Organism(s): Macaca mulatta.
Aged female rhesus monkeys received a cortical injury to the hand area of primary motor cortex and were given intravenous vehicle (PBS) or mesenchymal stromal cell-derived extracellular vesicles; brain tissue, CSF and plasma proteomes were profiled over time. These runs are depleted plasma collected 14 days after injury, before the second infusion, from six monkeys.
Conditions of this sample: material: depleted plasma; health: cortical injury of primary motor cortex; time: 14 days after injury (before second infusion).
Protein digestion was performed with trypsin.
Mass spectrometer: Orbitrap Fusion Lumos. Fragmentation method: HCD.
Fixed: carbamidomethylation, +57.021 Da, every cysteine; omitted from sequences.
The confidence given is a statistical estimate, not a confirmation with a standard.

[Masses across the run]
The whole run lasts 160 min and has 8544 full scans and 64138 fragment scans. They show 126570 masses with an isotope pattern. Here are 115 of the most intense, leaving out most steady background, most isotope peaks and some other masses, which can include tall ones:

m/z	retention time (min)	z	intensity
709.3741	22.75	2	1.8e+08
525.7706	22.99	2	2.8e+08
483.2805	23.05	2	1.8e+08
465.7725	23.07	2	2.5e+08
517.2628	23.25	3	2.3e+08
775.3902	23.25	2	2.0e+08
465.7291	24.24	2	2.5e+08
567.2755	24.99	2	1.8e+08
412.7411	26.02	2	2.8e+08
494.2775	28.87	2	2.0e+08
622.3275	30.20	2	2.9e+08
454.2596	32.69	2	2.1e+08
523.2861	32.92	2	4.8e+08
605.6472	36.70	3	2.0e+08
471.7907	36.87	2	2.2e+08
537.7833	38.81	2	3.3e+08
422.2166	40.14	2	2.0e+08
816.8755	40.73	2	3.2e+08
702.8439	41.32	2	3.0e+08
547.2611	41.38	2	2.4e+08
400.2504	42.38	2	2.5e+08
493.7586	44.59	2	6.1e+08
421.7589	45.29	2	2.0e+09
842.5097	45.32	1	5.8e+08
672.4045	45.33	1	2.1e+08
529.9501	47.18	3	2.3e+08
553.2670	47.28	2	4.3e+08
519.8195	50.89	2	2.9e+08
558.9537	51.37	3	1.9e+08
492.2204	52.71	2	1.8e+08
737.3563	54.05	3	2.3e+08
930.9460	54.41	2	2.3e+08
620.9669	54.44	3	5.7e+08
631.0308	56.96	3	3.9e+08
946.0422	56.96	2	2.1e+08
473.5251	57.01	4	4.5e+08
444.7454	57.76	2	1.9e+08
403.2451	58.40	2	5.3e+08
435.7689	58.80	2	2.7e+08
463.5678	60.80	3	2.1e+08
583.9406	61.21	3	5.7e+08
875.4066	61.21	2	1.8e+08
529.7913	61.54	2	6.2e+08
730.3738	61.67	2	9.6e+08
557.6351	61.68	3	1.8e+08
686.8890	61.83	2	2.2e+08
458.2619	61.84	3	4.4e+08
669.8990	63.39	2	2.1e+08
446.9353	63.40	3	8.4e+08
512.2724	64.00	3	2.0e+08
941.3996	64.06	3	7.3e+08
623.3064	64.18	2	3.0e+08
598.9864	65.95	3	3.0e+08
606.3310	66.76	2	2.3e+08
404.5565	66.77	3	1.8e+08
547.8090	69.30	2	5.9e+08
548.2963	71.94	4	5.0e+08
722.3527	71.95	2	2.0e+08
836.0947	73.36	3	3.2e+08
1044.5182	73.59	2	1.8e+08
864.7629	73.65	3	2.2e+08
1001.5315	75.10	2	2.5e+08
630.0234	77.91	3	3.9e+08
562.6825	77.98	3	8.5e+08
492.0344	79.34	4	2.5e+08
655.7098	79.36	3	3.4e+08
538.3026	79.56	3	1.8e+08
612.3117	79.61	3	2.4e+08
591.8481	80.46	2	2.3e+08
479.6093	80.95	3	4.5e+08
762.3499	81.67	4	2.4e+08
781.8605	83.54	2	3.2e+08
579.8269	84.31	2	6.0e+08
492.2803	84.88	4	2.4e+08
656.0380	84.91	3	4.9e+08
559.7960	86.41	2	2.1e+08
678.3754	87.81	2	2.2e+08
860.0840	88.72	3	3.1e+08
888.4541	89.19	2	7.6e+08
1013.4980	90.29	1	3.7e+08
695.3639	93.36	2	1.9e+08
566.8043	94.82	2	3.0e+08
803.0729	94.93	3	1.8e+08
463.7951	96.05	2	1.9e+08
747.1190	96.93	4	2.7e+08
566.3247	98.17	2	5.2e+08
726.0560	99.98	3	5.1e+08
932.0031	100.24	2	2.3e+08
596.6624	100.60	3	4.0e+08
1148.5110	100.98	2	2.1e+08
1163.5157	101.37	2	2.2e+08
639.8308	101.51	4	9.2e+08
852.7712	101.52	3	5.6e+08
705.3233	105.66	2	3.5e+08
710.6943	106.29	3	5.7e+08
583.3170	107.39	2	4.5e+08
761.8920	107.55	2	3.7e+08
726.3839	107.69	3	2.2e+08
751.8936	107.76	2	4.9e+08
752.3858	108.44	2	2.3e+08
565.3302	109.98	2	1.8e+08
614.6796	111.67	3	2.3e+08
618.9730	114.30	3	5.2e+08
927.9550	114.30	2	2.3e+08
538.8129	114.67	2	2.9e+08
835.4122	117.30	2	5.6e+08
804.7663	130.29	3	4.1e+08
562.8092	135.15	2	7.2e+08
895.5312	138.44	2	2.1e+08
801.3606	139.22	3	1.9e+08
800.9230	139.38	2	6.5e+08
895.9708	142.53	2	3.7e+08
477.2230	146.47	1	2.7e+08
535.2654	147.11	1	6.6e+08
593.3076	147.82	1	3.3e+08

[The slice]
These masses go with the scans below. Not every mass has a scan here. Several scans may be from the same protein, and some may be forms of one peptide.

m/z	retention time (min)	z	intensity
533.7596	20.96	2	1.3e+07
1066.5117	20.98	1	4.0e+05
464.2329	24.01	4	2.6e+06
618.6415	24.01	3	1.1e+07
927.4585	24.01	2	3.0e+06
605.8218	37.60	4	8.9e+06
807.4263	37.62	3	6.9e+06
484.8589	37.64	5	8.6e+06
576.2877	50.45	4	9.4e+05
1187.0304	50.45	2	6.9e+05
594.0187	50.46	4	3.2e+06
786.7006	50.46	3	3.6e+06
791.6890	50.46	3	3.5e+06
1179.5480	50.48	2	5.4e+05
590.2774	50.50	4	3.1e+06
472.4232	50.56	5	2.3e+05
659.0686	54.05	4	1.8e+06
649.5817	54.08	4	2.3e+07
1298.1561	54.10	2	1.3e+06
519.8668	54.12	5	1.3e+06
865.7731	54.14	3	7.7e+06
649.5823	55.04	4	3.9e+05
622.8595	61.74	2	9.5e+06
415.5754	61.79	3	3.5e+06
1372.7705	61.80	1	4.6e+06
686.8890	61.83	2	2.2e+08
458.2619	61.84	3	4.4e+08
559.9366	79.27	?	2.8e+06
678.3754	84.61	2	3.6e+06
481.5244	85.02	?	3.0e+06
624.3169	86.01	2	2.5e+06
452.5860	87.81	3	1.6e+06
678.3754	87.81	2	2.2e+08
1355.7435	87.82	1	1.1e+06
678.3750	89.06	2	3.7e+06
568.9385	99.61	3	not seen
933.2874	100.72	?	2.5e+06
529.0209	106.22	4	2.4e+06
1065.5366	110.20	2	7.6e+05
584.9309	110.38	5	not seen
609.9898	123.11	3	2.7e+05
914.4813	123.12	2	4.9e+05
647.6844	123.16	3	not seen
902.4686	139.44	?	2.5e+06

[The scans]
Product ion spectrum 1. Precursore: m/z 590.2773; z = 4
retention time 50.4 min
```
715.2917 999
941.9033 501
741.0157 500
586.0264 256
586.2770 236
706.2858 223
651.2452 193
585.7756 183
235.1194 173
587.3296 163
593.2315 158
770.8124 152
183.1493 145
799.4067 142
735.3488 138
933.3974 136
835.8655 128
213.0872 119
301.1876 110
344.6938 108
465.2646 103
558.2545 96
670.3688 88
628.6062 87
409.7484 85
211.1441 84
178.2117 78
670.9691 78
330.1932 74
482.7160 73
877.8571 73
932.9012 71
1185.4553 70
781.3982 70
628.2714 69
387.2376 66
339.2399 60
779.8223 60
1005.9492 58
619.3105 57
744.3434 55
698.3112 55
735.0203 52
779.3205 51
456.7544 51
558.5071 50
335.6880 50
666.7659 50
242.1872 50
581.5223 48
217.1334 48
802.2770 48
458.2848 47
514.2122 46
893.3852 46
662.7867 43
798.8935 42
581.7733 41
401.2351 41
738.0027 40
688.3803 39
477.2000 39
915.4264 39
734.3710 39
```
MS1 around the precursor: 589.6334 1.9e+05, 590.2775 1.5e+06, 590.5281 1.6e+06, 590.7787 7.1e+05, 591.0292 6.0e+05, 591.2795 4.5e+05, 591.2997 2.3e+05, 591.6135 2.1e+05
Best match: HPLKPDIQPFPQSASESCPGK plus a calcium ion in place of two protons (+37.947 Da), site not determined
Confidence in the match: highly likely
Also possible: nothing close
Source protein: Histidine-rich glycoprotein (EGK_11809, G7MJ28)
Annotated peaks: int. PL-CO (183.1493), int. PL (211.1441), int. PD (213.0872), b2 (235.1194), int. LK (242.1872), y3 (301.1876), b3-H2O (330.1932), b6-H2O++ (335.6880), int. PLK (339.2399), b6++ (344.6938), b7++ (401.2351), b8-NH3++ (456.7544), b4-H2O (458.2848), b8++ (465.2646), precursor-H2O++++ (585.7756), precursor-NH3++++ (586.0264), precursor-NH3++++ isotope (586.2770), b10++ (587.3296), y11++ (593.2315), y12++ (666.7659), b6-H2O (670.3688), y18+++ (670.9691), b6 (688.3803), y13-H2O++ (706.2858), y13++ (715.2917), b20+++ (738.0027), y20+++ (741.0157), y14-NH3++ (770.8124), y14++ (779.3205), y14++ isotope (779.8223), y7 (802.2770), y15++ (835.8655), y16++ (893.3852), y17-H2O++ (932.9012), y17-NH3++ (933.3974), y17++ (941.9033), y18++ (1005.9492), y11 (1185.4553)

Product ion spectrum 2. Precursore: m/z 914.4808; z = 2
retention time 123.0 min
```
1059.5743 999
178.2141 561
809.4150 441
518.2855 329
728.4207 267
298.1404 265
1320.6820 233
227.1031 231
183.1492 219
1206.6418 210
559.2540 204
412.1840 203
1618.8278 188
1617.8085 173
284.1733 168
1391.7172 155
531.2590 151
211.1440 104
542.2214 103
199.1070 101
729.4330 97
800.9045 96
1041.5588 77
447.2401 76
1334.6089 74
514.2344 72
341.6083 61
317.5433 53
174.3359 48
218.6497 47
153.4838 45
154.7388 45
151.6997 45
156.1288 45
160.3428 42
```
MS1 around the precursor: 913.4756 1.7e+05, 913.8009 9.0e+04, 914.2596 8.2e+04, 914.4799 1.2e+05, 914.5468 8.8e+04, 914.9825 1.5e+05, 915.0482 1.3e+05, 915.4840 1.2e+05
Best match: PLPEANFPSFPLPHHK
Confidence in the match: almost certain
Also possible: nothing close
Source protein: Histidine-rich glycoprotein (EGK_11809, G7MJ28)
Annotated peaks: a2 (183.1492), int. PE-CO (199.1070), b2 (211.1440), int. PE (227.1031), y2 (284.1733), int. PEA (298.1404), int. PEAN (412.1840), y4 (518.2855), int. PEANF (559.2540), y6 (728.4207), y14-NH3++ (800.9045), y14++ (809.4150), y9-H2O (1041.5588), y9 (1059.5743), y10 (1206.6418), y11 (1320.6820), y12 (1391.7172), y14 (1617.8085)

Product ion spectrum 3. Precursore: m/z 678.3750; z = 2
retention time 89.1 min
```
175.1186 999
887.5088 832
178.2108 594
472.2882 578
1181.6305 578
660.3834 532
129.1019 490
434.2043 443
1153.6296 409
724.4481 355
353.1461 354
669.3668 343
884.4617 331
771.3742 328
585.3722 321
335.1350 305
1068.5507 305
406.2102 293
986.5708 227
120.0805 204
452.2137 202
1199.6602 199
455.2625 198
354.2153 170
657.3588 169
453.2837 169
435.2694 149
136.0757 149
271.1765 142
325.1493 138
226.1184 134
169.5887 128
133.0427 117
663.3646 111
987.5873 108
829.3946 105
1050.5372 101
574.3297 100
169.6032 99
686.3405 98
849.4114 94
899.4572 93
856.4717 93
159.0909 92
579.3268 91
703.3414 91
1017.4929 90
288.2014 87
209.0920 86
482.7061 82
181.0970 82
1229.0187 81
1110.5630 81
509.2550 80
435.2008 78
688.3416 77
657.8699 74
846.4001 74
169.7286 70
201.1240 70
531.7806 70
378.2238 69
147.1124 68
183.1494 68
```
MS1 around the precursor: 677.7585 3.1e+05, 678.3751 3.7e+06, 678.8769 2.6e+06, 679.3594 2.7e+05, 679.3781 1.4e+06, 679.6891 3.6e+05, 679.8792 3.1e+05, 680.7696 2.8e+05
Best match: (pyro)-QPGSVYRLPSLR
Confidence in the match: almost certain
Also possible: nothing close
Source protein: Histidine-rich glycoprotein (EGK_11809, G7MJ28)
Annotated peaks: imm. Y (136.0757), y1 (175.1186), a2 (181.0970), int. SL (201.1240), b2 (209.0920), y2-NH3 (271.1765), y2 (288.2014), a4 (325.1493), b4-H2O (335.1350), b4 (353.1461), b5-H2O (434.2043), b5 (452.2137), y4-NH3 (455.2625), y4 (472.2882), y10++ (574.3297), y5 (585.3722), precursor-H2O++ (669.3668), y6-NH3 (724.4481), b7 (771.3742), a8 (856.4717), b8 (884.4617), y7-NH3 (887.5088), y8-NH3 (986.5708), b10-H2O (1050.5372), b10 (1068.5507), a11 (1153.6296), b11 (1181.6305)

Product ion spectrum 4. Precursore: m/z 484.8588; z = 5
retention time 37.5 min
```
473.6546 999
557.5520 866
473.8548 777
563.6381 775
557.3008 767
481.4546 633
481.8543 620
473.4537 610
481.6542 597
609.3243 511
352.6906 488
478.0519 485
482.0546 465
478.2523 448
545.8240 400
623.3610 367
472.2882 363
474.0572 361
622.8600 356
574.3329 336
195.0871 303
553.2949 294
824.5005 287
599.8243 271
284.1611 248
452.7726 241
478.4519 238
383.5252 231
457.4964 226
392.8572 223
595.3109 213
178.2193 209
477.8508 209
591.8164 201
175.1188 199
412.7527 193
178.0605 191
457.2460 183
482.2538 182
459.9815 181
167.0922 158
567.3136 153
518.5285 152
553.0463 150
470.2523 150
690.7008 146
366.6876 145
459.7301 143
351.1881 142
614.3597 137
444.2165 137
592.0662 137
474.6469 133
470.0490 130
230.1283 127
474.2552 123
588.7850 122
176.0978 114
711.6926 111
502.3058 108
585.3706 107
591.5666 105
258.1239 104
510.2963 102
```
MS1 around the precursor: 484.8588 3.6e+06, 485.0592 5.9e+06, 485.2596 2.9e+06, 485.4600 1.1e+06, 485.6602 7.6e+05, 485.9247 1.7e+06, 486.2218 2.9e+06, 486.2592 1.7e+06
Compared with scan 3, this peptide measures about 1064.52 Da heavier. The peaks in common include that scan's y1, y4, y5 and y10++.
Best match: GHRPFHCRQPGSVYRLPSLR
Confidence in the match: almost certain
Also possible: nothing close
Source protein: Histidine-rich glycoprotein (EGK_11809, G7MJ28)
Annotated peaks: a2 (167.0922), y1 (175.1188), b3++ (176.0978), b2 (195.0871), b3 (351.1881), b6++ (366.6876), b9+++ (392.8572), b11+++ (444.2165), y7++ (452.7726), y4 (472.2882), y19^5 (473.4537), y19^5 isotope (473.6546), y19^5 2nd isotope (473.8548), y19^5 3rd isotope (474.0572), precursor-NH3^5 (481.4546), precursor-NH3^5 isotope (481.6542), precursor-NH3^5 2nd isotope (481.8543), precursor-NH3^5 3rd isotope (482.0546), y8++ (502.3058), y13+++ (510.2963), y9++ (545.8240), y14+++ (563.6381), a5 (567.3136), y10++ (574.3329), y5 (585.3706), b9++ (588.7850), b5 (595.3109), y15+++ (609.3243), y11++ (622.8600), y11++ isotope (623.3610), y17+++ (690.7008), b18+++ (711.6926)

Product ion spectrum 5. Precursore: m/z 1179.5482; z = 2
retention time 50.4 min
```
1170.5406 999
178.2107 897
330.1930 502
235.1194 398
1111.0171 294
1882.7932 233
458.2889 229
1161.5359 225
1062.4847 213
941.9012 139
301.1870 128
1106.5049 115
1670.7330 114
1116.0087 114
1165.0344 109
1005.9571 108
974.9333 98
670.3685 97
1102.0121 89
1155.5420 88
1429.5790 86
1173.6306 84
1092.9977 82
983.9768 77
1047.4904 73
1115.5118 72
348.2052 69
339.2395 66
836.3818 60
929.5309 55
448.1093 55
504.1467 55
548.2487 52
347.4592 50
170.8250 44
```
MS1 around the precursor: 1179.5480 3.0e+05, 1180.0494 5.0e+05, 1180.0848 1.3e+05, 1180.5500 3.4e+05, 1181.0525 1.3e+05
Same neutral mass as scan 1, in a different charge state and at about the same time. Recurring here: scan 1's b2, y3, y17++ and y18++.
Best match: HPLKPDIQPFPQSASESCPGK + a calcium ion in place of two protons (+37.947 Da) (site open)
Confidence in the match: highly likely
Also possible: nothing close
Source protein: Histidine-rich glycoprotein (EGK_11809, G7MJ28)
Annotated peaks: b2 (235.1194), y3 (301.1870), b3-H2O (330.1930), int. PLK (339.2395), b3 (348.2052), b4-H2O (458.2889), y5 (548.2487), b6-H2O (670.3685), b8 (929.5309), y17++ (941.9012), y18++ (1005.9571), y19++ (1062.4847), y20-H2O++ (1102.0121), b20++ (1106.5049), y20++ (1111.0171), precursor-H2O++ (1170.5406), b10 (1173.6306), y13 (1429.5790), y15 (1670.7330), y17 (1882.7932)

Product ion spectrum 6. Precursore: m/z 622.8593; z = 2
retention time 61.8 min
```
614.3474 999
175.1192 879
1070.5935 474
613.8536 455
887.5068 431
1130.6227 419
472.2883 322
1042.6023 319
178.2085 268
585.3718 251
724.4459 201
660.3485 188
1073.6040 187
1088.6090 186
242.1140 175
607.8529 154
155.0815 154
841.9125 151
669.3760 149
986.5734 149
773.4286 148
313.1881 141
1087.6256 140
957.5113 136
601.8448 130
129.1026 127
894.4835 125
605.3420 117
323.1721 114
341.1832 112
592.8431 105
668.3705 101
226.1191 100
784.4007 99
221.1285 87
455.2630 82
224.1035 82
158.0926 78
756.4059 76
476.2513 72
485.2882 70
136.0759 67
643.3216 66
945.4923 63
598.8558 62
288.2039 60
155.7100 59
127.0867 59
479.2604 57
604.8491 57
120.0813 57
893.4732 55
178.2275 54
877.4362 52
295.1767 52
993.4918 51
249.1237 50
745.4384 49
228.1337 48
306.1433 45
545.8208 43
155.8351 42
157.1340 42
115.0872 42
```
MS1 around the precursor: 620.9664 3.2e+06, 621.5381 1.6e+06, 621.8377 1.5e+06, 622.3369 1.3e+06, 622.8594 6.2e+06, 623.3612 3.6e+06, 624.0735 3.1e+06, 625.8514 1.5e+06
Compared with scan 4, the neutral mass is about 1175.55 Da lighter. The peaks in common include that scan's y1, y4, y5 and y9++.
Best match: PGSVYRLPSLR
Confidence in the match: almost certain
Also possible: nothing close
Source protein: Histidine-rich glycoprotein (EGK_11809, G7MJ28)
Annotated peaks: a2 (127.0867), imm. Y (136.0759), b2 (155.0815), y1-NH3 (158.0926), y1 (175.1192), b3-H2O (224.1035), b3 (242.1140), y2 (288.2039), a4 (313.1881), b4-H2O (323.1721), b4 (341.1832), y4-NH3 (455.2630), y4 (472.2883), b9++ (479.2604), y9++ (545.8208), y5 (585.3718), precursor-H2O++ (613.8536), precursor-NH3++ (614.3474), b6-NH3 (643.3216), b6 (660.3485), y6-NH3 (724.4459), a7 (745.4384), b7-NH3 (756.4059), b7 (773.4286), y7-NH3 (887.5068), b9 (957.5113), y8-NH3 (986.5734), a10 (1042.6023), b10 (1070.5935), y9-NH3 (1073.6040), y10-NH3 (1130.6227)

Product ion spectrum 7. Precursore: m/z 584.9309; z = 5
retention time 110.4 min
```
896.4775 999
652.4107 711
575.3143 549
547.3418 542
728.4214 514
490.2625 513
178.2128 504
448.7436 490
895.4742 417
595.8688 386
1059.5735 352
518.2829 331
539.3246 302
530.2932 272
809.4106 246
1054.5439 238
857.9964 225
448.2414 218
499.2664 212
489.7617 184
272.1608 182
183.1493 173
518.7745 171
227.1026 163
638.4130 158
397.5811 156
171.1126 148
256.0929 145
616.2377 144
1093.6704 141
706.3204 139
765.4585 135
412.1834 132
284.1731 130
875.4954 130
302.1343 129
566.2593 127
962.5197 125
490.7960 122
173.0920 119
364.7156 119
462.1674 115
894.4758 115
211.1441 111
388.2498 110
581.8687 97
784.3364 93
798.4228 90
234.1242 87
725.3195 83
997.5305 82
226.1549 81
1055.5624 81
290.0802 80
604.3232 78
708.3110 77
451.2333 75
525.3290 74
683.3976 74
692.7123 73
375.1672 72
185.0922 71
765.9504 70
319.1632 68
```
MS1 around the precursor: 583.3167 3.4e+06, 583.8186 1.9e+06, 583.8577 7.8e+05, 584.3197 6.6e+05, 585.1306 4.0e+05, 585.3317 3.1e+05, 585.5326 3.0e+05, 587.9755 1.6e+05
Against scan 2, this peptide measures about 1092.67 Da heavier. Recurring here: that scan's y2, y4, y6, y9 and y14++.
Best match: LPSLRKGEVLPLPEANFPSFPLPHHK
Confidence in the match: almost certain
Also possible: nothing close
Source protein: Histidine-rich glycoprotein (EGK_11809, G7MJ28)
Annotated peaks: a2 (183.1493), b2 (211.1441), y2 (284.1731), y6++ (364.7156), b11+++ (397.5811), int. PEAN (412.1834), b9++ (490.7960), y4 (518.2829), y9++ (530.2932), b10++ (547.3418), b11++ (595.8688), b12++ (652.4107), y6 (728.4214), b14++ (765.4585), y14++ (809.4106), b16++ (857.9964), y7 (875.4954), y8 (962.5197), y9 (1059.5735), b10 (1093.6704)

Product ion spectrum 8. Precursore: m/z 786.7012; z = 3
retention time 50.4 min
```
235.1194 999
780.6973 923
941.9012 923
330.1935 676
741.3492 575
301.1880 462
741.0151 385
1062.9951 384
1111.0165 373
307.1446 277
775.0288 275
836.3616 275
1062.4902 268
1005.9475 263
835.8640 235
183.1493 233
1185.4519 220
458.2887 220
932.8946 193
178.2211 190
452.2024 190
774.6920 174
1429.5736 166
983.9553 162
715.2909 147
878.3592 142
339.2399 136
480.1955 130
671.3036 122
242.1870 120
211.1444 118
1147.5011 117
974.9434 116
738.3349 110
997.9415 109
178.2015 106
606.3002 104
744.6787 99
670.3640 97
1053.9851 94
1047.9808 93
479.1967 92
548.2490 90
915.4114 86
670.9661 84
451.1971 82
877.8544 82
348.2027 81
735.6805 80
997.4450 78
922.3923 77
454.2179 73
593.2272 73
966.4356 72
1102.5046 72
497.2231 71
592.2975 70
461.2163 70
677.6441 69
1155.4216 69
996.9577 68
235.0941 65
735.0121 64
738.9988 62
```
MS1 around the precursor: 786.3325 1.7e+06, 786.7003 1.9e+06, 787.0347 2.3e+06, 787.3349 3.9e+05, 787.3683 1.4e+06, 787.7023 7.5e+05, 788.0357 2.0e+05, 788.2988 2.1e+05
Best match: unknown

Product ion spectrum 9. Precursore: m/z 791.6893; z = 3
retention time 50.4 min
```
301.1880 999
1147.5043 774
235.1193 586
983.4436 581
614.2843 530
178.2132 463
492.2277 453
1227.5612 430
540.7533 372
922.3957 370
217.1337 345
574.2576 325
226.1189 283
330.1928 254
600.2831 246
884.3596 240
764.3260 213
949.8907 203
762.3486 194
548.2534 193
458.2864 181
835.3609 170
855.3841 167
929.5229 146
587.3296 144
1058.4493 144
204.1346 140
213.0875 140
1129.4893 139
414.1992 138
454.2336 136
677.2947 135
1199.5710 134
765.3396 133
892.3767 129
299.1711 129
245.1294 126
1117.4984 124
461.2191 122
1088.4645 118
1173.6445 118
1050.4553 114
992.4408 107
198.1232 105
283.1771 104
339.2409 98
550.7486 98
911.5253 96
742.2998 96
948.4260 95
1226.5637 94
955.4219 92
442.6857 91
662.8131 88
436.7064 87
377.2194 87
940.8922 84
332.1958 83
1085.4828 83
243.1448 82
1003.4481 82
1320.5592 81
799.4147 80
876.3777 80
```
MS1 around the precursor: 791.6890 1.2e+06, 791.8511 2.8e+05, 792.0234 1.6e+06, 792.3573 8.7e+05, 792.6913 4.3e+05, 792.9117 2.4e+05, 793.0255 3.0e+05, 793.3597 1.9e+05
Against scan 5, the neutral mass is about 14.96 Da heavier. Shared peaks include scan 5's b2, y3 and y5.
Best match: HPLKPDIQPFPQSASESCPGK plus an iron(III) ion in place of three protons (+52.911 Da), site not determined
Confidence in the match: highly likely
Also possible: nothing close
Source protein: Histidine-rich glycoprotein (EGK_11809, G7MJ28)
Annotated peaks: y2 (204.1346), b2 (235.1193), y3-H2O (283.1771), y3 (301.1880), b3-H2O (330.1928), int. PLK (339.2409), b4-H2O (458.2864), y4 (461.2191), y5 (548.2534), y11++ (574.2576), y6 (677.2947), y7 (764.3260), y8 (835.3609), y9 (922.3957), y10 (1050.4553), y11-H2O (1129.4893), y11 (1147.5043), b10 (1226.5637)

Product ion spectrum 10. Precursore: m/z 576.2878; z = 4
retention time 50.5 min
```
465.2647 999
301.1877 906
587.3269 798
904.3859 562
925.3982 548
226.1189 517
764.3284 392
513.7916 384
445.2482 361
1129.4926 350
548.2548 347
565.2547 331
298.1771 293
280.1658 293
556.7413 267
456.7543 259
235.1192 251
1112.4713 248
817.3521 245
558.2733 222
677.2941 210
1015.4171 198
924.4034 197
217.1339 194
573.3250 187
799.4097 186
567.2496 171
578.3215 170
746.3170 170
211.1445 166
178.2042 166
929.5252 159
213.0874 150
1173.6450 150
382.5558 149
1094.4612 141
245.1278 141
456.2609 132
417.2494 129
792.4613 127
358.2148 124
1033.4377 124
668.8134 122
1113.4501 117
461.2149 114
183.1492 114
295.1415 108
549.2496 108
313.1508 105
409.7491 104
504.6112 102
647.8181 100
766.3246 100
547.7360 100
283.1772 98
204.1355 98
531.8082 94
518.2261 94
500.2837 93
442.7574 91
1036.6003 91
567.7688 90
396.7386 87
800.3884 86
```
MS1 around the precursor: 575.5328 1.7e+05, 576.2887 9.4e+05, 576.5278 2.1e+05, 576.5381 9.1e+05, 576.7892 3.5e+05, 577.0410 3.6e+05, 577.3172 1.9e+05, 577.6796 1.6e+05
Relative to scan 1, the neutral mass is about 55.96 Da lighter. Shared peaks include scan 1's b2, b8++, b10++ and y3. Shifted by that mass, divided by the ion's charge: scan 1's y11 to 1129.4926, y11++ to 565.2547.
Best match: HPLKPDIQPFPQS(-h2o)ASESCPGK
Confidence in the match: about even
Also possible: HPLKPDIQPFPQSAS(-h2o)ESCPGK, less likely
The peaks do not settle the modification site.
Source protein: Histidine-rich glycoprotein (EGK_11809, G7MJ28), if the peptide is right
Annotated peaks under the best match: int. PL-CO (183.1492), y2 (204.1355), int. PL (211.1445), int. PD (213.0874), int. PF-CO (217.1339), int. QP (226.1189), b2 (235.1192), int. PF (245.1278), y3-H2O (283.1772), int. PQS(-h2o) (295.1415), y3 (301.1877), b8-H2O++ (456.2609), b8-NH3++ (456.7543), y4 (461.2149), b8++ (465.2647), b9++ (513.7916), y5 (548.2548), y11-NH3++ (556.7413), y11++ (565.2547), b10-H2O++ (578.3215), b10++ (587.3269), y6 (677.2941), y7-H2O (746.3170), y7 (764.3284), y8-H2O (817.3521), y9 (904.3859), b8 (929.5252), y10-NH3 (1015.4171), y11-NH3 (1112.4713), y11 (1129.4926), b10 (1173.6450)

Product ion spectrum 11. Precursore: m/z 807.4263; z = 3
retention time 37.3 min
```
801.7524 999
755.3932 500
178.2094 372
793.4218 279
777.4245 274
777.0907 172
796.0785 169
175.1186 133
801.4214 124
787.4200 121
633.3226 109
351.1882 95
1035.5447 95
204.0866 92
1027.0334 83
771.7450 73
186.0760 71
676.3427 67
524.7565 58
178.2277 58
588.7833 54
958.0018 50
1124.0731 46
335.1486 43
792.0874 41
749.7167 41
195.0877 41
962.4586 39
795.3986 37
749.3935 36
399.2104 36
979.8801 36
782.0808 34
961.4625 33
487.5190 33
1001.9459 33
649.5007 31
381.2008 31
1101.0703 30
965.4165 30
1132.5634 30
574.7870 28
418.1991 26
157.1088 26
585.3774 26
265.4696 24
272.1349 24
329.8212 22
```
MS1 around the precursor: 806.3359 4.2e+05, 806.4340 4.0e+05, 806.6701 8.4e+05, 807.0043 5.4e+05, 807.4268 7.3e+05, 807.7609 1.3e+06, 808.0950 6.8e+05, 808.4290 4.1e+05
The same neutral mass as scan 4, in a different charge state and at about the same time. Recurring here: scan 4's b2, b3, b9++, y1 and y5.
Best match: GHRPFHCRQPGSVYRLPSLR
Confidence in the match: highly likely
Also possible: nothing close
Source protein: Histidine-rich glycoprotein (EGK_11809, G7MJ28)
Annotated peaks: y1-H2O (157.1088), y1 (175.1186), b2 (195.0877), b3 (351.1882), b8++ (524.7565), y5 (585.3774), b9++ (588.7833), precursor-H2O+++ (801.4214), precursor-NH3+++ (801.7524), y17-NH3++ (1027.0334), y17++ (1035.5447)

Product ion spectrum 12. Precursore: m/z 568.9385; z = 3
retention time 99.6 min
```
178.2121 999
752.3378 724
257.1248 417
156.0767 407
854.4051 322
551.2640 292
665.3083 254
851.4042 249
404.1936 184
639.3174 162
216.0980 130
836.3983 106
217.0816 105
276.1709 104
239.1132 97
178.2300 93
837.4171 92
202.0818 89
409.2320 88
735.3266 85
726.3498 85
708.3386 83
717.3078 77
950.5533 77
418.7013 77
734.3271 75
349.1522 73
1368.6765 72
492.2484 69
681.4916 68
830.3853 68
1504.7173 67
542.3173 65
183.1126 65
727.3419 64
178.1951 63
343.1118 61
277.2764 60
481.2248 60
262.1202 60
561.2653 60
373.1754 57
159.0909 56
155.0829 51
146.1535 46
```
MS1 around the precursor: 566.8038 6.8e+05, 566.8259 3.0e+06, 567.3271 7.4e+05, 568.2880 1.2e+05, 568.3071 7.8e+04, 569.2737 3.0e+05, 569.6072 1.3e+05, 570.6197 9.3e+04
Best match: FKSEFSQVSNFFTH
Confidence in the match: almost certain
Also possible: nothing close
Source protein: Histidine-rich glycoprotein (EGK_11809, G7MJ28)
Annotated peaks: y1 (156.0767), int. SN (202.0818), int. SQ (216.0980), int. SE (217.0816), y2-H2O (239.1132), y2 (257.1248), int. NF (262.1202), b2 (276.1709), int. SNF (349.1522), y3 (404.1936), b7-H2O++ (418.7013), y8-H2O++ (481.2248), b4 (492.2484), y4 (551.2640), b5 (639.3174), y5 (665.3083), b6-H2O (708.3386), b6 (726.3498), y6-H2O (734.3271), y6 (752.3378), b7-H2O (836.3983), y7 (851.4042), b7 (854.4051)

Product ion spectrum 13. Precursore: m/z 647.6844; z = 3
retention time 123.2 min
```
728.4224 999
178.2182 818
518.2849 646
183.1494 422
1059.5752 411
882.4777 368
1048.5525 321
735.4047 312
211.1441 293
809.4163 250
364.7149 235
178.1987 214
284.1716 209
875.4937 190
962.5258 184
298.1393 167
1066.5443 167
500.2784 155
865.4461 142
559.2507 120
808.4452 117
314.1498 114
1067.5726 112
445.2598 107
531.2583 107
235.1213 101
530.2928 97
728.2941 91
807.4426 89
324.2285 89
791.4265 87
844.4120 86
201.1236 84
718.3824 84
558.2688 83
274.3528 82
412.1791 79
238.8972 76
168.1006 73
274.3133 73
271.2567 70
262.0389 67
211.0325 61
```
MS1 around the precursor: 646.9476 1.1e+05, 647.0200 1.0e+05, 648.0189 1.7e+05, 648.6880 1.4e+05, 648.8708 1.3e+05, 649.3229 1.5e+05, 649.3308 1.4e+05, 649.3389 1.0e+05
Relative to scan 2, the neutral mass is about 113.08 Da heavier. The peaks in common include that scan's y2, y4, y6, y9 and y14++. Shifted by that mass: scan 2's b2 to 324.2285 (b3 here).
Best match: LPLPEANFPSFPLPHHK
Confidence in the match: almost certain
Also possible: nothing close
Source protein: Histidine-rich glycoprotein (EGK_11809, G7MJ28)
Annotated peaks: a2 (183.1494), b2 (211.1441), int. PH (235.1213), y2 (284.1716), int. PEA (298.1393), b3 (324.2285), y6++ (364.7149), int. PLPH (445.2598), y4 (518.2849), y9++ (530.2928), int. PEANF (559.2507), b7-NH3 (718.3824), y6 (728.4224), b7 (735.4047), y14++ (809.4163), b8-NH3 (865.4461), y7 (875.4937), b8 (882.4777), y8 (962.5258), b10-H2O (1048.5525), y9 (1059.5752)

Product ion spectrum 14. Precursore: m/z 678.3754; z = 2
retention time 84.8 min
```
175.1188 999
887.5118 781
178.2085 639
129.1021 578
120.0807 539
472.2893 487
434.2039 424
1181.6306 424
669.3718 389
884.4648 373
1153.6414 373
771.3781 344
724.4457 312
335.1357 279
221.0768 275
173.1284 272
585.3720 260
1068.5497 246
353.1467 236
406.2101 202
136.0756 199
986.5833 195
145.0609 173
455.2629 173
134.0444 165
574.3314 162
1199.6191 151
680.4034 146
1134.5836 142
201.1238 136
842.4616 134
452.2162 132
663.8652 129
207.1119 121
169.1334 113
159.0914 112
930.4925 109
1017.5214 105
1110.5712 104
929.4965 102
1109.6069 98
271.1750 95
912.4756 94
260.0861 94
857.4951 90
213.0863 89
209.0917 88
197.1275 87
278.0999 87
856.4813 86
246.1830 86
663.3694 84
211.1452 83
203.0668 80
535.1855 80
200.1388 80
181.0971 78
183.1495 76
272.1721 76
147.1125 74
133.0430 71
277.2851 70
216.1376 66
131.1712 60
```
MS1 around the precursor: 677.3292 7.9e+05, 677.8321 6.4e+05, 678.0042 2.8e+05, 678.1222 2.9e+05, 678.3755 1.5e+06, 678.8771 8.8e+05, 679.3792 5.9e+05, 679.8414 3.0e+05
Same precursor as scan 3, but 4 min earlier. Shared peaks include that scan's b7, b8, b10, b11, y1, y4, y5 and y10++.
Best match: (pyro)-QPGSVYRLPSLR
Confidence in the match: almost certain
Also possible: nothing close
Source protein: Histidine-rich glycoprotein (EGK_11809, G7MJ28)
Annotated peaks: imm. Y (136.0756), int. GS (145.0609), int. SL-CO (173.1284), y1 (175.1188), a2 (181.0971), int. LP-CO (183.1495), int. SL (201.1238), b2 (209.0917), int. LP (211.1452), y2-NH3 (271.1750), b4-H2O (335.1357), b4 (353.1467), b5-H2O (434.2039), b5 (452.2162), y4-NH3 (455.2629), y4 (472.2893), y10++ (574.3314), y5 (585.3720), precursor-H2O++ (669.3718), y6-NH3 (724.4457), b7 (771.3781), b8 (884.4648), y7-NH3 (887.5118), y8-NH3 (986.5833), b10 (1068.5497), a11 (1153.6414), b11 (1181.6306)

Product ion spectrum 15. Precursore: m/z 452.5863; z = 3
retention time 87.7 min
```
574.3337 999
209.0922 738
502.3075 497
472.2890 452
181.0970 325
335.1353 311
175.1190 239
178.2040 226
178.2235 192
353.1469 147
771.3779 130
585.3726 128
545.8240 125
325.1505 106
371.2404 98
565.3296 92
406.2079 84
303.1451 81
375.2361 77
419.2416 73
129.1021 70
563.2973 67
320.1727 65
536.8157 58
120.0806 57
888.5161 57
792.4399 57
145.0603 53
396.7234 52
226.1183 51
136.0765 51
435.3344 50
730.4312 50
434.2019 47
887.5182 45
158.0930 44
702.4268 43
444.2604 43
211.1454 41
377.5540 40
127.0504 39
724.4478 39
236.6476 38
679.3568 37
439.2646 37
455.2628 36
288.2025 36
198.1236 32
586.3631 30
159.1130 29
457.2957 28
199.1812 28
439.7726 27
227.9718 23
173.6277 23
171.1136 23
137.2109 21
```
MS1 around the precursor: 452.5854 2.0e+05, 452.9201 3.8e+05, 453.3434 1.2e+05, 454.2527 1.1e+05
Same neutral mass as scan 14, at another charge, but 3 min later. The peaks in common include that scan's b2, b4, b7, y1, y4, y5 and y10++.
Best match: (pyro)-QPGSVYRLPSLR
Confidence in the match: almost certain
Also possible: nothing close
Source protein: Histidine-rich glycoprotein (EGK_11809, G7MJ28)
Annotated peaks: int. GS-H2O (127.0504), imm. Y (136.0765), int. GS (145.0603), y1-NH3 (158.0930), y1 (175.1190), a2 (181.0970), b2 (209.0922), int. LP (211.1454), y4++ (236.6476), y2 (288.2025), int. YR (320.1727), a4 (325.1505), b4-H2O (335.1353), b4 (353.1469), y6++ (371.2404), y3 (375.2361), int. VYR (419.2416), b5-H2O (434.2019), y7-NH3++ (444.2604), y4-NH3 (455.2628), y4 (472.2890), y8++ (502.3075), y9-H2O++ (536.8157), y9++ (545.8240), y10-H2O++ (565.3296), y10++ (574.3337), y5 (585.3726), y6-NH3 (724.4478), b7 (771.3779), y7-NH3 (887.5182)

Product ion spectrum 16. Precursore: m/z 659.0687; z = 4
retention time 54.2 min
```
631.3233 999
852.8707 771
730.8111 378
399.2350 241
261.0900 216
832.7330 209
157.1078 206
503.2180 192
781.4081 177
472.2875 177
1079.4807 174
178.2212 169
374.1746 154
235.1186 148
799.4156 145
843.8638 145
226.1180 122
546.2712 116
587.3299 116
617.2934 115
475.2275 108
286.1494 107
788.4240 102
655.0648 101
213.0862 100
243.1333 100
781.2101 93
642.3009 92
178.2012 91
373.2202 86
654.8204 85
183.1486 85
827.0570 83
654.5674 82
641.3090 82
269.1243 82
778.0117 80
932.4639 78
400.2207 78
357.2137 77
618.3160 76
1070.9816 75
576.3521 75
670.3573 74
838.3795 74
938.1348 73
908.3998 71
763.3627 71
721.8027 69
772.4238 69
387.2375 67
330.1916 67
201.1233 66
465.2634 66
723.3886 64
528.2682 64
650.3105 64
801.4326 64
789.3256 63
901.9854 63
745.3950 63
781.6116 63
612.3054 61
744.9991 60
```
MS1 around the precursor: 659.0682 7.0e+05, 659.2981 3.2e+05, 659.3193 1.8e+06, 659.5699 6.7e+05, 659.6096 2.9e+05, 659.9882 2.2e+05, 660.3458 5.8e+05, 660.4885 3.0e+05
Best match: HPLKPDIQPFPQSASESCPGKFK + a calcium ion in place of two protons (+37.947 Da) (site open)
Confidence in the match: about even
Also possible: nothing close
Source protein: Histidine-rich glycoprotein (EGK_11809, G7MJ28), if the peptide is right
Annotated peaks: b2 (235.1186), b3-H2O (330.1916), b8++ (465.2634), y5 (576.3521), b10++ (587.3299), precursor-H2O++++ (654.5674), precursor-H2O++++ isotope (654.8204), y13-H2O++ (721.8027), y13++ (730.8111), y22+++ (832.7330), y15-H2O++ (843.8638), y15++ (852.8707), y19++ (1079.4807)

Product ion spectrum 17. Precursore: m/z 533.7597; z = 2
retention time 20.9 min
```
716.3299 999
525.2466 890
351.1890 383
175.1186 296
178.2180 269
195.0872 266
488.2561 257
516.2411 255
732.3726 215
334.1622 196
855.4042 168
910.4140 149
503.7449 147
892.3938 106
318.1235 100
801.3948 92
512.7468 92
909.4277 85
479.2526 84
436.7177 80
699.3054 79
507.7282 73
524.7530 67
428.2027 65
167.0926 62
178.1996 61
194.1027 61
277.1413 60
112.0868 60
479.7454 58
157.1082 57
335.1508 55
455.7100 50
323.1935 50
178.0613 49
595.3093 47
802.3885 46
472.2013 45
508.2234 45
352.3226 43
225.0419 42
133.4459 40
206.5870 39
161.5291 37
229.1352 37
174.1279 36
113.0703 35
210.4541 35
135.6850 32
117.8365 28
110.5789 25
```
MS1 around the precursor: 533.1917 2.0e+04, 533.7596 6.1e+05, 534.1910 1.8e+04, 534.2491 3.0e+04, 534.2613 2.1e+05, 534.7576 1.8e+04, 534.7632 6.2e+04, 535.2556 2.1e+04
Relative to scan 11, the neutral mass is about 1353.75 Da lighter. Recurring here: scan 11's b2, b3 and y1.
Best match: GHRPFHCR
Confidence in the match: almost certain
Also possible: nothing close
Source protein: Histidine-rich glycoprotein (EGK_11809, G7MJ28)
Annotated peaks: imm. R-NH3 (112.0868), y1-H2O (157.1082), a2 (167.0926), y1 (175.1186), b2 (195.0872), y2-NH3 (318.1235), a3 (323.1935), b3-NH3 (334.1622), y2 (335.1508), b3 (351.1890), y6-NH3++ (428.2027), y6++ (436.7177), y3 (472.2013), precursor-H2O++ (524.7530), precursor-NH3++ (525.2466), b5 (595.3093), y5-NH3 (699.3054), y5 (716.3299), b6 (732.3726), y6-NH3 (855.4042), b7 (892.3938)

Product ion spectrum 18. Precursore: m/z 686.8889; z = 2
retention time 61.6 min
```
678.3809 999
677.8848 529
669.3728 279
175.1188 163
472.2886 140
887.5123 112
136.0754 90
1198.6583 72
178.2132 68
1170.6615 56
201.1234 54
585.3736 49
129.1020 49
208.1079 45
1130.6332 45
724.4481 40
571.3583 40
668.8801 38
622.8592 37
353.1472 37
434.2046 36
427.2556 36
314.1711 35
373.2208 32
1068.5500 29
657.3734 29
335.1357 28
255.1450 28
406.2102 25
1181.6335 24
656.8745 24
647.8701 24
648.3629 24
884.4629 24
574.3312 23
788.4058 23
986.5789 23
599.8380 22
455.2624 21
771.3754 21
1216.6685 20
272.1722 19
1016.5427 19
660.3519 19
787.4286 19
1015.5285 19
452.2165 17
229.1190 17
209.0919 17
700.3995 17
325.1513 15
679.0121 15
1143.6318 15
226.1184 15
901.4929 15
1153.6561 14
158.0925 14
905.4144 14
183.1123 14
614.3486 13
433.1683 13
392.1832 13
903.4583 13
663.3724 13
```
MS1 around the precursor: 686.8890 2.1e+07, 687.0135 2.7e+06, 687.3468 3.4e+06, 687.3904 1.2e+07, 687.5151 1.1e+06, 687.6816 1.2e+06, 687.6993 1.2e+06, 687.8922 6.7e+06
Compared with scan 15, the neutral mass is about 17.03 Da heavier. Recurring here: that scan's y1, y4, y5 and y10++. Shifted by that mass: scan 15's b2 to 226.1184, b7 to 788.4058.
Best match: QPGSVYRLPSLR
Confidence in the match: highly likely
Also possible: nothing close
Source protein: Histidine-rich glycoprotein (EGK_11809, G7MJ28)
Annotated peaks: imm. Y (136.0754), y1-NH3 (158.0925), y1 (175.1188), int. SL-H2O (183.1123), int. SL (201.1234), b2-H2O (208.1079), b2-NH3 (209.0919), b2 (226.1184), a3 (255.1450), b4-NH3 (353.1472), b5-NH3 (452.2165), y4-NH3 (455.2624), y4 (472.2886), y10++ (574.3312), y5 (585.3736), b11++ (599.8380), y11-NH3++ (614.3486), y11++ (622.8592), precursor-H2O++ (677.8848), precursor-NH3++ (678.3809), y6-NH3 (724.4481), b7-NH3 (771.3754), b7 (788.4058), b8-NH3 (884.4629), y7-NH3 (887.5123), b8 (901.4929), y8-NH3 (986.5789), b10-NH3 (1068.5500), y10-NH3 (1130.6332), a11 (1170.6615), b11-NH3 (1181.6335), b11 (1198.6583)

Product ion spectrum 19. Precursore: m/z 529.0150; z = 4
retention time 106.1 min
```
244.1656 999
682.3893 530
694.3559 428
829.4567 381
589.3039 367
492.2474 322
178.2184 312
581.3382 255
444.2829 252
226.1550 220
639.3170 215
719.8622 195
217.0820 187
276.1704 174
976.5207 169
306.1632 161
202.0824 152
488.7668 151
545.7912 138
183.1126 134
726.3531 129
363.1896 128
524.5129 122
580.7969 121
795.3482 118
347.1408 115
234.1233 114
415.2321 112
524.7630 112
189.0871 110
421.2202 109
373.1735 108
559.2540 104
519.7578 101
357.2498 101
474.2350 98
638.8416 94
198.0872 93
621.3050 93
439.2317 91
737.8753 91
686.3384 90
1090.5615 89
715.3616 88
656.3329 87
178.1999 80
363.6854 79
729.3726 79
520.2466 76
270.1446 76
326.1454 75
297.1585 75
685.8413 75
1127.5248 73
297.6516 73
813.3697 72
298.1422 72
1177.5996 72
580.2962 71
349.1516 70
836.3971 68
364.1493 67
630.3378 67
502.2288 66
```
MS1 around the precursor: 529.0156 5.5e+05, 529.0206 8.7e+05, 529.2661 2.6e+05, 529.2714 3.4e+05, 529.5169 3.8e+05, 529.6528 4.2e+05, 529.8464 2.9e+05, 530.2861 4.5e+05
Compared with scan 12, this peptide measures about 408.24 Da heavier. Recurring here: that scan's b2, b4, b5 and b6.
Best match: FKSEFSQ(-nh3)VSNFFTHSLPK
Confidence in the match: highly likely
Also possible: nothing close
Source protein: Histidine-rich glycoprotein (EGK_11809, G7MJ28)
Annotated peaks: int. SE-CO (189.0871), int. SN (202.0824), int. SE (217.0820), y2-H2O (226.1550), y2 (244.1656), b2 (276.1704), int. SQ(-nh3)V (298.1422), int. THS (326.1454), int. SNF (349.1516), y3 (357.2498), int. SEF (364.1493), y7++ (415.2321), int. THSL (439.2317), y4 (444.2829), b4-H2O (474.2350), y8++ (488.7668), b4 (492.2474), precursor-H2O++++ (524.5129), precursor-NH3++++ (524.7630), y9++ (545.7912), y10-H2O++ (580.2962), y10-NH3++ (580.7969), y5 (581.3382), y10++ (589.3039), b5-H2O (621.3050), y11++ (638.8416), b5 (639.3170), y6 (682.3893), y12-NH3++ (685.8413), y12-NH3++ isotope (686.3384), y12++ (694.3559), b6 (726.3531), y13++ (737.8753), y7 (829.4567), y8 (976.5207), y9 (1090.5615), y10 (1177.5996)

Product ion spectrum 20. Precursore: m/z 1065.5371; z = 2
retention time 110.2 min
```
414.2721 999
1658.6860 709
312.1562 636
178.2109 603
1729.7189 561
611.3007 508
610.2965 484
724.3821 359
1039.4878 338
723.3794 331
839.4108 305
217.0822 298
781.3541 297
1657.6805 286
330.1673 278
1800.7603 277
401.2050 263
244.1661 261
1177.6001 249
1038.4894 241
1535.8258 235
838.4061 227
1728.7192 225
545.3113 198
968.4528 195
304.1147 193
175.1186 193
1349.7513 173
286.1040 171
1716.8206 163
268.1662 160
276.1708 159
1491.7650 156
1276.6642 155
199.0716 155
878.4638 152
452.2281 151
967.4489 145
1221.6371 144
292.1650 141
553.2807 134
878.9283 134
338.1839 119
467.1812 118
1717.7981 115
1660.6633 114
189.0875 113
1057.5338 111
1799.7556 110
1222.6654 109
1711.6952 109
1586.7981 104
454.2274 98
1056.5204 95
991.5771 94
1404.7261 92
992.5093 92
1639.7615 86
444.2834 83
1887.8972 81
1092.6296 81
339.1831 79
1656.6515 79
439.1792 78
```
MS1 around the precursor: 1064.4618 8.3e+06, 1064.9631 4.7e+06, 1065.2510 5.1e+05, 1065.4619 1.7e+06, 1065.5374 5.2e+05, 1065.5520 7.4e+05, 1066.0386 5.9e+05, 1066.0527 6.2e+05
Relative to scan 19, this peptide measures about 17.03 Da heavier. Recurring here: that scan's b2, y2, y4 and y10.
Best match: FKSEFSQVSNFFTHSLPK
Confidence in the match: highly likely
Also possible: nothing close
Source protein: Histidine-rich glycoprotein (EGK_11809, G7MJ28)
Annotated peaks: y2 (244.1661), b2 (276.1708), y4 (444.2834), precursor-H2O++ (1056.5204), y10 (1177.6001), y11 (1276.6642), y12 (1404.7261), y13 (1491.7650)
Looks chimeric with: SSEYKWKETLFSVMPGLK [z=2] - b3 (304.1147), y4 (414.2721), b4 (467.1812), y5 (545.3113), b6 (781.3541), b8 (1038.4894), y12 (1349.7513), y13 (1535.8258), b14 (1716.8206)

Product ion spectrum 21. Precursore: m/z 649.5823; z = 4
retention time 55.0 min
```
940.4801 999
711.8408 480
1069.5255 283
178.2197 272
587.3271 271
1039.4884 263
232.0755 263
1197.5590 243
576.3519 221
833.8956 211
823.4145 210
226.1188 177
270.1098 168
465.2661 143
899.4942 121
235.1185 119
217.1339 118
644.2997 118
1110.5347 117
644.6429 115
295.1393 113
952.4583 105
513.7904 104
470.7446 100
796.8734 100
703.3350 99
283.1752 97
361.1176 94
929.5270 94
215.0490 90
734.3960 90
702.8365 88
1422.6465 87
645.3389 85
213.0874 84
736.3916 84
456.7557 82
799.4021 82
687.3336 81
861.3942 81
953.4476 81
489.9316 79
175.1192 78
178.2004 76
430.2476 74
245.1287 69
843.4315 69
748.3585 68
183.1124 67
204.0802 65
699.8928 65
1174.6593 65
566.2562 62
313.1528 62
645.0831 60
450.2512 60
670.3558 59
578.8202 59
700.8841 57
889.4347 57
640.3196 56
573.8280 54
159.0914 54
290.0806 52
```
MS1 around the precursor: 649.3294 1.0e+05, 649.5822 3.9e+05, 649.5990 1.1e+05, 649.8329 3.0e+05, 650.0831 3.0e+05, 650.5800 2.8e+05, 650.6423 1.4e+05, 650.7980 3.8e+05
Against scan 1, this peptide measures about 237.22 Da heavier. Shared peaks include scan 1's b2, b8++ and b10++. Moved by the same mass, divided by the ion's charge: that scan's y7 to 1039.4884 (y9 here), y11++ to 711.8408 (y13++ here), y13++ to 833.8956 (y15++ here).
Best match: HPLKPDIQPFPQSASESCPGKFK
Confidence in the match: almost certain
Also possible: nothing close
Source protein: Histidine-rich glycoprotein (EGK_11809, G7MJ28)
Annotated peaks: int. PD (213.0874), int. PF-CO (217.1339), int. QP (226.1188), b2 (235.1185), int. PF (245.1287), int. PGK (283.1752), int. PQS-H2O (295.1393), int. PQS (313.1528), int. PGKF (430.2476), b8-NH3++ (456.7557), b8++ (465.2661), b9++ (513.7904), y5 (576.3519), b10-NH3++ (578.8202), b10++ (587.3271), precursor-H2O++++ (645.0831), precursor-H2O++++ isotope (645.3389), b12++ (699.8928), y13-H2O++ (702.8365), y13-NH3++ (703.3350), y13++ (711.8408), b13-H2O++ (734.3960), y6 (736.3916), y7 (823.4145), y15++ (833.8956), b8 (929.5270), y8 (952.4583), y9 (1039.4884), y10 (1110.5347), y11 (1197.5590)

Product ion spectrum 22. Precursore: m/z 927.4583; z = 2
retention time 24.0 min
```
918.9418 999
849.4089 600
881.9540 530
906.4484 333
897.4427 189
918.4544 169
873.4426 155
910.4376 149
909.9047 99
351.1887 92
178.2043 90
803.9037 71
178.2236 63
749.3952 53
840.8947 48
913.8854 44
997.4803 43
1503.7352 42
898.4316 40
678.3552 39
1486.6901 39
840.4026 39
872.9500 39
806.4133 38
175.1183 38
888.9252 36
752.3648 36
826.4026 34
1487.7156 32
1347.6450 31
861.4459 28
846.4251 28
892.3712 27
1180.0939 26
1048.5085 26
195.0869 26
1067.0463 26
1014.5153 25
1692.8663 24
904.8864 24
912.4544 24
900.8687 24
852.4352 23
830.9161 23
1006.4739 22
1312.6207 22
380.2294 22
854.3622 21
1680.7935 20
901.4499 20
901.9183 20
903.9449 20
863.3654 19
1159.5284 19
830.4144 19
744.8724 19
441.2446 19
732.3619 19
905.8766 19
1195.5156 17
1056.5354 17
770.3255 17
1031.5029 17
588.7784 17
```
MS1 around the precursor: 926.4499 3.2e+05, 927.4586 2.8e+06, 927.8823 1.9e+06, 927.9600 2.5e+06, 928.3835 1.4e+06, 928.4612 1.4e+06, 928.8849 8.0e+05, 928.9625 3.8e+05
Against scan 11, this peptide measures about 566.36 Da lighter. The peaks in common include that scan's b2, b3, b9++ and y1. Shifted by that mass, divided by the ion's charge: scan 11's y17++ to 752.3648 (y12++ here).
Best match: GHRPFHCRQPGSVYR
Confidence in the match: highly likely
Also possible: nothing close
Source protein: Histidine-rich glycoprotein (EGK_11809, G7MJ28)
Annotated peaks: y1 (175.1183), b2 (195.0869), b3 (351.1887), b9++ (588.7784), y6 (678.3552), b6 (732.3619), y12++ (752.3648), y7 (806.4133), y13++ (830.4144), y13++ isotope (830.9161), b14++ (840.4026), precursor-H2O++ (918.4544), precursor-NH3++ (918.9418), b8 (1048.5085), b9-NH3 (1159.5284), b11-H2O (1312.6207), y12-NH3 (1486.6901), y12 (1503.7352)

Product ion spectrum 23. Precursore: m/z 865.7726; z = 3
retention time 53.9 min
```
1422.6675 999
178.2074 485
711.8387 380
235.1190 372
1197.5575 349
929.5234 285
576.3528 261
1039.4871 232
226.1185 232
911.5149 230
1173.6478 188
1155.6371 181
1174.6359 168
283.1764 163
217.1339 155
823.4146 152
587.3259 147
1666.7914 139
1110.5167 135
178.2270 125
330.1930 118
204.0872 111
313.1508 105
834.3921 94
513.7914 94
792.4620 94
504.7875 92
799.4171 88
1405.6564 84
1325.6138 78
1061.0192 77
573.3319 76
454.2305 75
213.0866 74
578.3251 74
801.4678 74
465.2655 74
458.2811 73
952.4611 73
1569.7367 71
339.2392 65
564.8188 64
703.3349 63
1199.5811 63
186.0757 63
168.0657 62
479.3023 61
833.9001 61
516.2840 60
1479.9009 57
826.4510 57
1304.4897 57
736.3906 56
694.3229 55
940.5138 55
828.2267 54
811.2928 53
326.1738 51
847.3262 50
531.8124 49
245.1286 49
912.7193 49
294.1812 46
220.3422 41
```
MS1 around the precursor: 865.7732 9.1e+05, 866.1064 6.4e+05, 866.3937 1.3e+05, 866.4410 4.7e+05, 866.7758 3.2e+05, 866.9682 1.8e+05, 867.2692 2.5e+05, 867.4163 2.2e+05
The same neutral mass as scan 21, in a different charge state. Shared peaks include scan 21's y6, y7, y8, y9, y10, y11, y13++ and y15++.
Best match: HPLKPDIQPFPQSASESCPGKFK
Confidence in the match: almost certain
Also possible: nothing close
Source protein: Histidine-rich glycoprotein (EGK_11809, G7MJ28)
Annotated peaks: int. PD (213.0866), int. PF-CO (217.1339), int. QP (226.1185), b2 (235.1190), int. PF (245.1286), int. PGK (283.1764), y2 (294.1812), int. PQS (313.1508), int. PDI (326.1738), b3-H2O (330.1930), int. PLK (339.2392), int. PDIQ (454.2305), b8++ (465.2655), y4 (479.3023), b9-H2O++ (504.7875), b9++ (513.7914), y5 (576.3528), b10-H2O++ (578.3251), b10++ (587.3259), y13-NH3++ (703.3349), y13++ (711.8387), y6 (736.3906), b7 (801.4678), y7 (823.4146), y15++ (833.9001), b8-H2O (911.5149), b8 (929.5234), y8 (952.4611), y9 (1039.4871), y10 (1110.5167), b10-H2O (1155.6371), b10 (1173.6478), y11 (1197.5575), y12 (1325.6138), y13-NH3 (1405.6564), y13 (1422.6675), y14 (1569.7367), y15 (1666.7914)

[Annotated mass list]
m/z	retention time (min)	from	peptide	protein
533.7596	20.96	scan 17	GHRPFHCR	Histidine-rich glycoprotein (G7MJ28)
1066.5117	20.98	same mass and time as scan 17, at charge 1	GHRPFHCR	Histidine-rich glycoprotein (G7MJ28)
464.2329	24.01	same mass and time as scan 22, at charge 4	GHRPFHCRQPGSVYR	Histidine-rich glycoprotein (G7MJ28)
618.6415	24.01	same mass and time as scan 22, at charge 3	GHRPFHCRQPGSVYR	Histidine-rich glycoprotein (G7MJ28)
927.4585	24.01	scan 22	GHRPFHCRQPGSVYR	Histidine-rich glycoprotein (G7MJ28)
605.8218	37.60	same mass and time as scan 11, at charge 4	GHRPFHCRQPGSVYRLPSLR	Histidine-rich glycoprotein (G7MJ28)
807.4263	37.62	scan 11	GHRPFHCRQPGSVYRLPSLR	Histidine-rich glycoprotein (G7MJ28)
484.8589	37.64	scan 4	GHRPFHCRQPGSVYRLPSLR	Histidine-rich glycoprotein (G7MJ28)
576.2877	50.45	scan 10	HPLKPDIQPFPQS(-h2o)ASESCPGK (uncertain)	Histidine-rich glycoprotein (G7MJ28), if the peptide is right
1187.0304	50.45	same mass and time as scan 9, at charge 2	HPLKPDIQPFPQSASESCPGK with an iron(III) ion in place of three protons (+52.911 Da) (unlocalised)	Histidine-rich glycoprotein (G7MJ28)
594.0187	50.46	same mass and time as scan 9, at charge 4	HPLKPDIQPFPQSASESCPGK plus an iron(III) ion in place of three protons (+52.911 Da), site not determined	Histidine-rich glycoprotein (G7MJ28)
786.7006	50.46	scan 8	no label	-
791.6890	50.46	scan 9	HPLKPDIQPFPQSASESCPGK + an iron(III) ion in place of three protons (+52.911 Da) (site open)	Histidine-rich glycoprotein (G7MJ28)
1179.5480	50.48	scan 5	HPLKPDIQPFPQSASESCPGK with a calcium ion in place of two protons (+37.947 Da) (unlocalised)	Histidine-rich glycoprotein (G7MJ28)
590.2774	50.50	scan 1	HPLKPDIQPFPQSASESCPGK with a calcium ion in place of two protons (+37.947 Da) (unlocalised)	Histidine-rich glycoprotein (G7MJ28)
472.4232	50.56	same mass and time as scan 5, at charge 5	HPLKPDIQPFPQSASESCPGK + a calcium ion in place of two protons (+37.947 Da) (site open)	Histidine-rich glycoprotein (G7MJ28)
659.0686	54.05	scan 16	HPLKPDIQPFPQSASESCPGKFK + a calcium ion in place of two protons (+37.947 Da) (site open) (only a guess)	Histidine-rich glycoprotein (G7MJ28), if the peptide is right
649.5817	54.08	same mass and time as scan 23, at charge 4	HPLKPDIQPFPQSASESCPGKFK	Histidine-rich glycoprotein (G7MJ28)
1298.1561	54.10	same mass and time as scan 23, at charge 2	HPLKPDIQPFPQSASESCPGKFK	Histidine-rich glycoprotein (G7MJ28)
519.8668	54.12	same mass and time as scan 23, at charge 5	HPLKPDIQPFPQSASESCPGKFK	Histidine-rich glycoprotein (G7MJ28)
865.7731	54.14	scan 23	HPLKPDIQPFPQSASESCPGKFK	Histidine-rich glycoprotein (G7MJ28)
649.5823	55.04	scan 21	HPLKPDIQPFPQSASESCPGKFK	Histidine-rich glycoprotein (G7MJ28)
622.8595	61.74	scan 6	PGSVYRLPSLR	Histidine-rich glycoprotein (G7MJ28)
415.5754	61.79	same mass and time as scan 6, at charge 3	PGSVYRLPSLR	Histidine-rich glycoprotein (G7MJ28)
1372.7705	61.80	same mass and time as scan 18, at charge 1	QPGSVYRLPSLR	Histidine-rich glycoprotein (G7MJ28)
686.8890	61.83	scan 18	QPGSVYRLPSLR	Histidine-rich glycoprotein (G7MJ28)
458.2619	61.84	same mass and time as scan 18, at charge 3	QPGSVYRLPSLR	Histidine-rich glycoprotein (G7MJ28)
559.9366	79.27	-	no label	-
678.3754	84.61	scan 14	(pyro)-QPGSVYRLPSLR	Histidine-rich glycoprotein (G7MJ28)
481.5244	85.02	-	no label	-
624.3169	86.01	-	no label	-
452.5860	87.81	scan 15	(pyro)-QPGSVYRLPSLR	Histidine-rich glycoprotein (G7MJ28)
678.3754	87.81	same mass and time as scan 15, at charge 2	(pyro)-QPGSVYRLPSLR	Histidine-rich glycoprotein (G7MJ28)
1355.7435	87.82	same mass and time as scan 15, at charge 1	(pyro)-QPGSVYRLPSLR	Histidine-rich glycoprotein (G7MJ28)
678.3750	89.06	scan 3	(pyro)-QPGSVYRLPSLR	Histidine-rich glycoprotein (G7MJ28)
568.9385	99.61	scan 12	FKSEFSQVSNFFTH	Histidine-rich glycoprotein (G7MJ28)
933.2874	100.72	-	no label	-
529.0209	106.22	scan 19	FKSEFSQ(-nh3)VSNFFTHSLPK	Histidine-rich glycoprotein (G7MJ28)
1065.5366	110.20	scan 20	FKSEFSQVSNFFTHSLPK	Histidine-rich glycoprotein (G7MJ28)
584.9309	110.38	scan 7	LPSLRKGEVLPLPEANFPSFPLPHHK	Histidine-rich glycoprotein (G7MJ28)
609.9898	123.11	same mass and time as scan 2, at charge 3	PLPEANFPSFPLPHHK	Histidine-rich glycoprotein (G7MJ28)
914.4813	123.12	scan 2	PLPEANFPSFPLPHHK	Histidine-rich glycoprotein (G7MJ28)
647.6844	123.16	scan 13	LPLPEANFPSFPLPHHK	Histidine-rich glycoprotein (G7MJ28)
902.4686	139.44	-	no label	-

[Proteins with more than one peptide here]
- Scans 1, 2, 3, 4, 5, 6, 7, 9, 11, 12, 13, 14, 15, 17, 18, 19, 20, 21, 22 and 23: 12 peptides of Histidine-rich glycoprotein (EGK_11809, G7MJ28). These scans cover residues 441-520 of its 520 residues. Scans 10 and 16 may belong here too.